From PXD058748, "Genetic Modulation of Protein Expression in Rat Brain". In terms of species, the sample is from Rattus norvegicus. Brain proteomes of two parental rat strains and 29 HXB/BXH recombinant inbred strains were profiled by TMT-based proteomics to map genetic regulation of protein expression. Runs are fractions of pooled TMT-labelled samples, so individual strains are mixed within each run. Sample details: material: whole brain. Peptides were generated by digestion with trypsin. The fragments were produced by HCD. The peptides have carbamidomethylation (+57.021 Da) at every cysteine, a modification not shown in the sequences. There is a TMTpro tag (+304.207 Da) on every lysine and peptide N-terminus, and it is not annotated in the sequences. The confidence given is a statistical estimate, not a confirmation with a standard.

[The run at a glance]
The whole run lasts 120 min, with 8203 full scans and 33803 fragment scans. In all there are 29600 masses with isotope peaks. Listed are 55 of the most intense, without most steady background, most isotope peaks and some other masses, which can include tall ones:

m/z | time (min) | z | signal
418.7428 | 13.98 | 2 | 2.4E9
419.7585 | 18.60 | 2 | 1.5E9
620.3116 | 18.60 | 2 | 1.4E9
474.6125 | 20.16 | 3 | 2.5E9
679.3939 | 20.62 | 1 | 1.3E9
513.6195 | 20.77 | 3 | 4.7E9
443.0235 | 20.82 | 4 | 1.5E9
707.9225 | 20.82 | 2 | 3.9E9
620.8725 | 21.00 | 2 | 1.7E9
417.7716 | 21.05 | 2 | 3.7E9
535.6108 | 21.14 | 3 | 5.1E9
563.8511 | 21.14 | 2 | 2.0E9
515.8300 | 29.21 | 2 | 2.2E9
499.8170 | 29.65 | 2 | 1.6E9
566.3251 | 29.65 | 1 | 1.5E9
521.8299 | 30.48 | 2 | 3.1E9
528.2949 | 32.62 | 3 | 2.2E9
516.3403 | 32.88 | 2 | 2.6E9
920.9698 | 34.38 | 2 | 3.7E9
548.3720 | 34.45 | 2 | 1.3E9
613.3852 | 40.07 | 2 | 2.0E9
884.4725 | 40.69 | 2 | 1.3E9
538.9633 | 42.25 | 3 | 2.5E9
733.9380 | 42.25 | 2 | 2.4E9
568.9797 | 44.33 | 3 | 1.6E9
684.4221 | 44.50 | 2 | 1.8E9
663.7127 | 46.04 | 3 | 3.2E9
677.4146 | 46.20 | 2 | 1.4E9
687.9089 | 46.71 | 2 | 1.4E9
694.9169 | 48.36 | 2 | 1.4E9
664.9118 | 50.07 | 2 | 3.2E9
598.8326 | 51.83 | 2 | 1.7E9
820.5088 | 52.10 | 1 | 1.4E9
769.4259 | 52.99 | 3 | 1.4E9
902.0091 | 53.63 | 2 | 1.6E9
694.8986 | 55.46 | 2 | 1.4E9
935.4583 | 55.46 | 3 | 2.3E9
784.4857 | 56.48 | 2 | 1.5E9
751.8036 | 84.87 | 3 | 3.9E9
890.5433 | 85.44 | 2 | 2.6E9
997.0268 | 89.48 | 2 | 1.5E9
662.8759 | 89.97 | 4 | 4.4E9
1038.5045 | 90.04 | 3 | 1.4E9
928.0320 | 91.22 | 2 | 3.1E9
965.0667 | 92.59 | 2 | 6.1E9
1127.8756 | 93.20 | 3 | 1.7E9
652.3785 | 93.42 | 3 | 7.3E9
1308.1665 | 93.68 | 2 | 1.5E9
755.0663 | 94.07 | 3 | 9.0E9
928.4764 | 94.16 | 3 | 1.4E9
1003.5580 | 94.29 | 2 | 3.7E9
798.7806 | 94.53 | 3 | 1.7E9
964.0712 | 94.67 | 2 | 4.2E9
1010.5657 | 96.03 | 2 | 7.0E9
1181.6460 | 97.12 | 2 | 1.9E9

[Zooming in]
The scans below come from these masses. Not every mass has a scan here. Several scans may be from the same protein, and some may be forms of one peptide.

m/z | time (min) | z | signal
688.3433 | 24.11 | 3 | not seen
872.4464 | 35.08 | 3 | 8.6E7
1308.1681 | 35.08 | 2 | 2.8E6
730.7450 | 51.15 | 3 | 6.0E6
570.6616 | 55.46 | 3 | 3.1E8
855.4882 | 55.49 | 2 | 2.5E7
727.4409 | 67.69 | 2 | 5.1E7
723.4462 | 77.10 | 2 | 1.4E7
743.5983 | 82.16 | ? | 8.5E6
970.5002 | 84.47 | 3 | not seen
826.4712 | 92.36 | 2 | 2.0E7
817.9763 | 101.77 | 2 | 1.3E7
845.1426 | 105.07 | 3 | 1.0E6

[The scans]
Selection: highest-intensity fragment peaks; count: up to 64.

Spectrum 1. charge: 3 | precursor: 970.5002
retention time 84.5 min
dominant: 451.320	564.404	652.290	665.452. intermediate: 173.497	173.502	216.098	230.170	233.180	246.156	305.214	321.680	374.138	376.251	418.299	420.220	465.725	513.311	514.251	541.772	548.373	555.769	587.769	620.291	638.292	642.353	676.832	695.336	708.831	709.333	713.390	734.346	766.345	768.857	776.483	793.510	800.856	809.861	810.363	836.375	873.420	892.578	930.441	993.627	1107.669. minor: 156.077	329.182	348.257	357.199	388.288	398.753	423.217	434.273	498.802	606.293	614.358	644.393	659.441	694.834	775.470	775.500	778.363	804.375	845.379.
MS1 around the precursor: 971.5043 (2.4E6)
Fragment assignments: 216.098 = int NT, 305.214 = tag ion, 321.680 = b3^2, 329.182 = int LNT, 348.257 = a1, 357.199 = b4^2, 374.138 = int PM[Oxidation]E, 376.251 = b1, 451.320 = y1, 465.725 = b6^2, 513.311 = b2, 514.251 = b7^2, 564.404 = y2, 587.769 = b8^2, 614.358 = a3, 642.353 = b3, 652.290 = b9^2, 665.452 = y3, 708.831 = b10^2, 709.333 = b10^2 iso1, 713.390 = b4, 766.345 = b11^2, 775.500 = y4-H2O, 776.483 = y4-NH3, 793.510 = y4, 800.856 = b12-H2O^2, 809.861 = b12^2, 810.363 = b12^2 iso1, 836.375 = b13-H2O^2, 845.379 = b13^2, 873.420 = b5, 892.578 = y5, 930.441 = b6, 993.627 = y6, 1107.669 = y7
First choice: AHEACGPM[Oxidation]EIDSALNTVQTLK
ID confidence: almost certain
Runners-up: none found
Protein: Talin 2 (Tln2, D3ZA84)

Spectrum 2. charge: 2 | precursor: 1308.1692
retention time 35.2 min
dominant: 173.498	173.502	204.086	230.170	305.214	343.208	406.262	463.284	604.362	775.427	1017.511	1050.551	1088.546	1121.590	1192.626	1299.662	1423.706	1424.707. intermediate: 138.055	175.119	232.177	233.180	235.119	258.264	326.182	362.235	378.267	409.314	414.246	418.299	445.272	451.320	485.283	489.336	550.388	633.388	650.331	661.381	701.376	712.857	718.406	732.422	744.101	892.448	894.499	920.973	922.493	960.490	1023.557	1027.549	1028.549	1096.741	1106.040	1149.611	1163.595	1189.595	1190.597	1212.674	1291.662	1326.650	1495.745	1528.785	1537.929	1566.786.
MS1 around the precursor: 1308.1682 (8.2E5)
Fragment assignments: 175.119 = y1, 235.119 = int PH, 305.214 = tag ion, 326.182 = y3-NH3, 343.208 = y3, 378.267 = a1, 406.262 = b1, 414.246 = y4, 445.272 = b2-H2O, 463.284 = b2, 485.283 = y5, 633.388 = a4, 661.381 = b4, 718.406 = b5, 775.427 = b6, 894.499 = a7, 922.493 = b7, 960.490 = y9, 1017.511 = y10, 1050.551 = b8, 1088.546 = y11, 1121.590 = b9, 1189.595 = y12, 1190.597 = y12 iso1, 1192.626 = b10, 1299.662 = parent-NH3^2, 1326.650 = y13, 1423.706 = y14, 1424.707 = y14 iso1
First choice: TGPTGGFQAAPHTAGPYSQAAPAR
ID confidence: almost certain
Runners-up: none found
Protein: Rabphilin-3A (Rph3a, P47709)

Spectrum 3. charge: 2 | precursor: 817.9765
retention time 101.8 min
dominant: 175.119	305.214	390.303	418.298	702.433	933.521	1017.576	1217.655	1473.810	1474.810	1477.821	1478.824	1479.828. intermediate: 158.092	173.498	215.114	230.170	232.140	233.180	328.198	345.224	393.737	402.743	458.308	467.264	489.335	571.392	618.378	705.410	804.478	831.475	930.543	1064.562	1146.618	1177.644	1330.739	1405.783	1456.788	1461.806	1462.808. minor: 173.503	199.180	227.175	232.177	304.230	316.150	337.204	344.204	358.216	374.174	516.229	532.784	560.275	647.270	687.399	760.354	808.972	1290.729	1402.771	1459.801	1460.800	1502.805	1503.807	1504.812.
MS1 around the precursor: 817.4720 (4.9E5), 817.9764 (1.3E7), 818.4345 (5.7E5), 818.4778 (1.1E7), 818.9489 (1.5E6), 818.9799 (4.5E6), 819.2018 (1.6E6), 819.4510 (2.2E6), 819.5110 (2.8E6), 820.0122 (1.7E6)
Fragment assignments: 158.092 = y1-NH3, 175.119 = y1, 199.180 = int LI-CO, 215.114 = y2-NH3, 227.175 = int LI, 232.140 = y2, 305.214 = tag ion, 316.150 = int ESV, 328.198 = y3-NH3, 345.224 = y3, 358.216 = int MLI, 374.174 = int EML, 390.303 = a1, 418.298 = b1, 458.308 = y4, 489.335 = b2, 571.392 = y5, 618.378 = b3, 687.399 = b4-H2O, 702.433 = y6, 705.410 = b4, 804.478 = b5, 808.972 = parent-H2O^2, 831.475 = y7, 930.543 = y8, 933.521 = b6, 1017.576 = y9, 1064.562 = b7, 1146.618 = y10, 1177.644 = b8, 1217.655 = y11, 1290.729 = b9
First choice: IAESVEMLILGR
ID confidence: almost certain
Runners-up: none found
Protein: Solute carrier family 2, facilitated glucose transporter member 3 (Slc2a3, Q07647)

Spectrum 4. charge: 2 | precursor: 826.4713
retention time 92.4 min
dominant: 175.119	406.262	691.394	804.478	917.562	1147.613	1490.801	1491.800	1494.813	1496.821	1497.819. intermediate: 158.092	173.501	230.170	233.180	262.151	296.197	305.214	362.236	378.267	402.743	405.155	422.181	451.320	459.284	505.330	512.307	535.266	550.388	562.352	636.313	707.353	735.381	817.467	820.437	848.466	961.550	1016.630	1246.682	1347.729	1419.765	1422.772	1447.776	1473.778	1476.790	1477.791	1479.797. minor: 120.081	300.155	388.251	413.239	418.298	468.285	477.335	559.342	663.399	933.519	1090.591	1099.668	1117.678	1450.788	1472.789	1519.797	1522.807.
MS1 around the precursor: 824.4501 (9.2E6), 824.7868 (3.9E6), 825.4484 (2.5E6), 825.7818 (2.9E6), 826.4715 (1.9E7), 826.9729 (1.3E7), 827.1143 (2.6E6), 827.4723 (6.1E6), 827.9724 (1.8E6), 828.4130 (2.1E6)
Fragment assignments: 158.092 = y1-NH3, 175.119 = y1, 262.151 = y2, 300.155 = int GEL, 305.214 = tag ion, 378.267 = a1, 405.155 = y3-NH3, 406.262 = b1, 413.239 = int GELL, 422.181 = y3, 477.335 = a2, 505.330 = b2, 535.266 = y4, 562.352 = b3, 636.313 = y5, 663.399 = a4, 691.394 = b4, 735.381 = y6, 804.478 = b5, 817.467 = parent-H2O^2, 848.466 = y7, 917.562 = b6, 961.550 = y8, 1016.630 = b7, 1090.591 = y9, 1099.668 = b8-H2O, 1117.678 = b8, 1147.613 = y10, 1246.682 = y11
First choice: TVGELLVTICSR
ID confidence: almost certain
Runners-up: none found
Protein: Talin 2 (Tln2, D3ZA84)

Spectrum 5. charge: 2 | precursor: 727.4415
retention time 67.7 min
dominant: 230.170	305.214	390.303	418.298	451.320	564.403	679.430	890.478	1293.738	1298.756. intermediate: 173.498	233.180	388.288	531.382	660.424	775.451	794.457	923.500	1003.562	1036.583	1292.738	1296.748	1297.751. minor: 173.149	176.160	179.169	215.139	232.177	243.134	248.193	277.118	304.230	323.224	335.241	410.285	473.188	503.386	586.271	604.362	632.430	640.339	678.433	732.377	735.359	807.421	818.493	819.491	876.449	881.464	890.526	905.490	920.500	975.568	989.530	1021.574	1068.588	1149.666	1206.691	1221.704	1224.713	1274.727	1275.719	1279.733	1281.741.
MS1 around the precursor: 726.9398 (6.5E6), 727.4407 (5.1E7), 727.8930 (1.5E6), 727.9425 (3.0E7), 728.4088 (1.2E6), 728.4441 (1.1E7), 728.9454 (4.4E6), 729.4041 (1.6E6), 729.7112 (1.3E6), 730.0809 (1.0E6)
Fragment assignments: 215.139 = int LE-CO, 243.134 = int LE, 305.214 = tag ion, 390.303 = a1, 418.298 = b1, 451.320 = y1, 473.188 = int LEDD, 503.386 = a2, 531.382 = b2, 564.403 = y2, 632.430 = a3, 660.424 = b3, 679.430 = y3, 775.451 = b4, 794.457 = y4, 890.478 = b5, 905.490 = y5-H2O, 923.500 = y5, 975.568 = a6, 1003.562 = b6, 1036.583 = y6
First choice: ILEDDLK
ID confidence: almost certain
Runners-up: none found
Protein: ATP-binding cassette sub-family E member 1 (Abce1, A6IYH8)

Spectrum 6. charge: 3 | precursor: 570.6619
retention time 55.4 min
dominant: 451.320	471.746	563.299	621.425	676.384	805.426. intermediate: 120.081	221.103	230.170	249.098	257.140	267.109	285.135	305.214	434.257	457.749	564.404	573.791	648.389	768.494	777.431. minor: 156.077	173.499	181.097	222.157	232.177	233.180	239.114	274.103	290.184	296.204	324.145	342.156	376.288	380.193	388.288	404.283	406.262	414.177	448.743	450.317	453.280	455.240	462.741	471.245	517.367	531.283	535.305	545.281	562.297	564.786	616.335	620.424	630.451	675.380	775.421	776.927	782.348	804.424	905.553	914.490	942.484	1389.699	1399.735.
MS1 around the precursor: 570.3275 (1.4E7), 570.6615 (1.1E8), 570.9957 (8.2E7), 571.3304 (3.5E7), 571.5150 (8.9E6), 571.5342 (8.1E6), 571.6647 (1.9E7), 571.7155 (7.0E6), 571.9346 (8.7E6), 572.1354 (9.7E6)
Fragment assignments: 120.081 = immonium F, 239.114 = int EH-CO, 249.098 = int EH-H2O, 257.140 = int HF-CO, 267.109 = int EH, 285.135 = int HF, 305.214 = tag ion, 342.156 = int HFG, 380.193 = int IEH, 406.262 = a1, 414.177 = int EHF, 434.257 = b1, 451.320 = y1, 453.280 = y5^2, 455.240 = int HFGI, 462.741 = b5-H2O^2, 471.746 = b5^2, 535.305 = a2, 545.281 = b6^2, 563.299 = b2, 564.404 = y2, 564.786 = b7-H2O^2, 573.791 = b7^2, 621.425 = y3, 648.389 = a3, 676.384 = b3, 768.494 = y4, 777.431 = a4, 805.426 = b4, 905.553 = y5, 914.490 = a5, 942.484 = b5
First choice: EEIEHFGIK
ID confidence: almost certain
Runners-up: none found
Protein: Septin-4 (Septin4, A0A096MJN4)

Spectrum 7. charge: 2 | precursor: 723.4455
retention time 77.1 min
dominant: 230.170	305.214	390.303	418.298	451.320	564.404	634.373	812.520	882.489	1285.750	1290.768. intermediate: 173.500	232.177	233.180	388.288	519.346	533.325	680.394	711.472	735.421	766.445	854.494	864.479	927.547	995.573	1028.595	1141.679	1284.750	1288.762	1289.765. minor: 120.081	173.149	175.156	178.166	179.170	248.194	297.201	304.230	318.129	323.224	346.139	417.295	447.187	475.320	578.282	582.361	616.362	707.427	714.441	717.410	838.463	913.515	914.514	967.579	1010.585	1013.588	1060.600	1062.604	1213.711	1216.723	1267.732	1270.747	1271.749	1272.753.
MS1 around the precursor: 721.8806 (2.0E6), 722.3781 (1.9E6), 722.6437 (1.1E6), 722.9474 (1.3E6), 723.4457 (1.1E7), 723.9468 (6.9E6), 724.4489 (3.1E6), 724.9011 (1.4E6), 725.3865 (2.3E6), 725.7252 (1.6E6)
Fragment assignments: 120.081 = immonium F, 305.214 = tag ion, 318.129 = int TDT, 390.303 = a1, 418.298 = b1, 451.320 = y1, 519.346 = b2, 564.404 = y2, 616.362 = b3-H2O, 634.373 = b3, 707.427 = a4, 711.472 = y3, 714.441 = parent-H2O^2, 717.410 = b4-H2O, 735.421 = b4, 812.520 = y4, 854.494 = a5, 864.479 = b5-H2O, 882.489 = b5, 927.547 = y5, 967.579 = a6, 995.573 = b6, 1010.585 = y6-H2O, 1028.595 = y6
First choice: LTDTFLK
ID confidence: almost certain
Runners-up: none found
Protein: Trafficking protein particle complex subunit 13 (Trappc13, Q5M887)

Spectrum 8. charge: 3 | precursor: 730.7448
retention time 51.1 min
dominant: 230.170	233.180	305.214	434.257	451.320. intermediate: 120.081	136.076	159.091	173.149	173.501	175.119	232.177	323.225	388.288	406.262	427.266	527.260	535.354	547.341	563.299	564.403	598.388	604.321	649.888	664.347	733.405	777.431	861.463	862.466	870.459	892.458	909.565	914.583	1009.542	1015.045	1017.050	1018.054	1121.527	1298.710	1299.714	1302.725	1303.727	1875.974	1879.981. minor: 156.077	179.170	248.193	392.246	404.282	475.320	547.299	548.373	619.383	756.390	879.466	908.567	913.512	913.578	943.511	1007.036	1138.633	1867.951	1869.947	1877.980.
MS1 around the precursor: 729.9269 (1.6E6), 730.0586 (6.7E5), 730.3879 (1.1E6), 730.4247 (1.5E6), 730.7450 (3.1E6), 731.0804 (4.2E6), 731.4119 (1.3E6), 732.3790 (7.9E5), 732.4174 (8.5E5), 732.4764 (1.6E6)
Fragment assignments: 159.091 = immonium W, 305.214 = tag ion, 406.262 = a1, 434.257 = b1, 451.320 = y1, 535.354 = y3^2, 563.299 = b2, 649.888 = y5^2, 664.347 = b3, 777.431 = b4, 870.459 = b9^2, 892.458 = b5, 1121.527 = b7
First choice: EETLDNDWKK
ID confidence: almost certain
Runners-up: none found
Protein: Aminopeptidase (Enpep, A0A0G2JTI8)

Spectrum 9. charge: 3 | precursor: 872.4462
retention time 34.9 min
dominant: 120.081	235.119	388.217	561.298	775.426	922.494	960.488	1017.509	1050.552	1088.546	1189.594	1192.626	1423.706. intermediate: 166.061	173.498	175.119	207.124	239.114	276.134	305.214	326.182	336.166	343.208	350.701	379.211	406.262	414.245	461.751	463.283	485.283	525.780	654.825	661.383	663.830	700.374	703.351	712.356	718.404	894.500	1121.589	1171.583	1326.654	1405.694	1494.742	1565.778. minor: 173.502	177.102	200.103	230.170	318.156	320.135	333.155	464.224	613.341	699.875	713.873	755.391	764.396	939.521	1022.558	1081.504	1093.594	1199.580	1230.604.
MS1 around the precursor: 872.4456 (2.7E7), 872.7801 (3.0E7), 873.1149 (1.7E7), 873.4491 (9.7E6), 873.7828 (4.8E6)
The same neutral mass as scan 2, in a different charge state and at about the same time. Shared peaks include scan 2's y4, y5, y9, y10, y11, y12, y13 and y14.
Fragment assignments: 120.081 = immonium F, 175.119 = y1, 200.103 = int QA, 207.124 = int PH-CO, 235.119 = int PH, 239.114 = int HT, 276.134 = int FQ, 305.214 = tag ion, 318.156 = int PHT-H2O, 326.182 = y3-NH3, 333.155 = int GFQ, 336.166 = int PHT, 343.208 = y3, 406.262 = b1, 414.245 = y4, 463.283 = b2, 464.224 = int PHTAG, 485.283 = y5, 613.341 = y6, 654.825 = y13-H2O^2, 661.383 = b4, 663.830 = y13^2, 700.374 = y7, 703.351 = y14-H2O^2, 712.356 = y14^2, 713.873 = b12^2, 718.404 = b5, 755.391 = b13-H2O^2, 764.396 = b13^2, 775.426 = b6, 894.500 = a7, 922.494 = b7, 960.488 = y9, 1017.509 = y10, 1022.558 = a8, 1050.552 = b8, 1088.546 = y11, 1093.594 = a9, 1121.589 = b9, 1171.583 = y12-H2O, 1189.594 = y12, 1192.626 = b10, 1326.654 = y13, 1405.694 = y14-H2O, 1423.706 = y14, 1494.742 = y15, 1565.778 = y16
First choice: TGPTGGFQAAPHTAGPYSQAAPAR
ID confidence: almost certain
Runners-up: none found
Protein: Rabphilin-3A (Rph3a, P47709)

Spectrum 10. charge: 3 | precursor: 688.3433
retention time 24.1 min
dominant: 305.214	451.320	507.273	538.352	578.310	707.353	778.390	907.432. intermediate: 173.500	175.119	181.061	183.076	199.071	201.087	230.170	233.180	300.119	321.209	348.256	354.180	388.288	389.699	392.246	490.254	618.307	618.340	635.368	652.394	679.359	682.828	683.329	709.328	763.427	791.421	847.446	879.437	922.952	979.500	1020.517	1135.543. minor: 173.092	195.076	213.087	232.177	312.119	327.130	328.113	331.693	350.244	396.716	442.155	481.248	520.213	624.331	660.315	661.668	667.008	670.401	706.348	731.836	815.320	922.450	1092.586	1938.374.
Fragment assignments: 173.092 = int AE-CO, 183.076 = int AE-H2O, 201.087 = int AE, 305.214 = tag ion, 392.246 = b1, 451.320 = y1, 507.273 = b2, 538.352 = y2, 578.310 = b3, 635.368 = y3-NH3, 652.394 = y3, 667.008 = parent-CH4SO^3, 679.359 = a4, 707.353 = b4, 763.427 = y4-H2O, 778.390 = b5, 879.437 = a6, 907.432 = b6, 979.500 = y6-CH4SO, 1020.517 = b7, 1092.586 = y7-CH4SO, 1135.543 = b8
First choice: SDAEAEIDM[Oxidation]ENSK
ID confidence: almost certain
Runners-up: none found
Protein: Talin 2 (Tln2, D3ZA84)

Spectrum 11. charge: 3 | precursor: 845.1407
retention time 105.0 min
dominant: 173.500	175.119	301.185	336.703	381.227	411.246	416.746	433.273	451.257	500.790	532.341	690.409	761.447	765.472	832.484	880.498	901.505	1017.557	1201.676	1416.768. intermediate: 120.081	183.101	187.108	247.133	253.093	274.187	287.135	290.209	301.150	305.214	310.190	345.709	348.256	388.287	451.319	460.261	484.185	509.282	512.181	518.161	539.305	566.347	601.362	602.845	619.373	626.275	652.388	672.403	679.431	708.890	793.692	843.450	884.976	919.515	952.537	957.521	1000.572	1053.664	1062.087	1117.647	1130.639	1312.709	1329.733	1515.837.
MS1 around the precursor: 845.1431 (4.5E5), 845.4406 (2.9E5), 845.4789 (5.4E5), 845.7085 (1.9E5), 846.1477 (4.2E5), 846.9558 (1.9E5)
Fragment assignments: 175.119 = y1, 187.108 = int VS, 253.093 = int HD, 274.187 = y2, 287.135 = int SQA, 301.150 = int SAAA, 305.214 = tag ion, 411.246 = y3, 433.273 = b1, 509.282 = y8^2, 532.341 = b2, 539.305 = y4, 601.362 = b3-H2O, 619.373 = b3, 652.388 = y5, 672.403 = b4-H2O, 690.409 = b4, 708.890 = y12^2, 761.447 = b5, 765.472 = y6, 832.484 = b6, 880.498 = y7, 884.976 = b15^2, 901.505 = b7-H2O, 919.515 = b7, 1000.572 = b8-H2O, 1017.557 = y8, 1062.087 = b18^2, 1117.647 = b9, 1130.639 = y9, 1201.676 = y10, 1312.709 = y11-NH3, 1329.733 = y11, 1416.768 = y12, 1515.837 = y13
First choice: QVSAAASVVSQALHDLLQHVR
ID confidence: almost certain
Runners-up: none found
Protein: Talin 2 (Tln2, D3ZA84)

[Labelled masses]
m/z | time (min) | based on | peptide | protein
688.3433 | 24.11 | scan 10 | SDAEAEIDM[Oxidation]ENSK | Tln2
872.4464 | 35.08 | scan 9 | TGPTGGFQAAPHTAGPYSQAAPAR | Rph3a
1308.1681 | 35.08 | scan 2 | TGPTGGFQAAPHTAGPYSQAAPAR | Rph3a
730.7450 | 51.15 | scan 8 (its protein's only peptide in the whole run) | EETLDNDWKK | Enpep (rests on one peptide)
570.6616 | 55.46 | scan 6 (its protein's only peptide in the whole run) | EEIEHFGIK | Septin4 (rests on one peptide)
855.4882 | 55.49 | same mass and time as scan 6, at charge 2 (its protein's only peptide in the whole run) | EEIEHFGIK | Septin4 (rests on one peptide)
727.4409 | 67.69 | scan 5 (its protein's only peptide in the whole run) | ILEDDLK | Abce1 (rests on one peptide)
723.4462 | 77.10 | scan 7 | LTDTFLK | Trappc13
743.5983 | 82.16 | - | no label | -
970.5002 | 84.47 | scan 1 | AHEACGPM[Oxidation]EIDSALNTVQTLK | Tln2
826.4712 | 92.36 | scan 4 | TVGELLVTICSR | Tln2
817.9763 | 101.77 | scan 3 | IAESVEMLILGR | Slc2a3
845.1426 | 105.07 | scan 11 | QVSAAASVVSQALHDLLQHVR | Tln2

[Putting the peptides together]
- Scans 1, 4, 10 and 11: 4 peptides of Talin 2 (Tln2, D3ZA84). These scans cover residues 111-122, 771-791, 847-859 and 1045-1065 of its 2559 residues.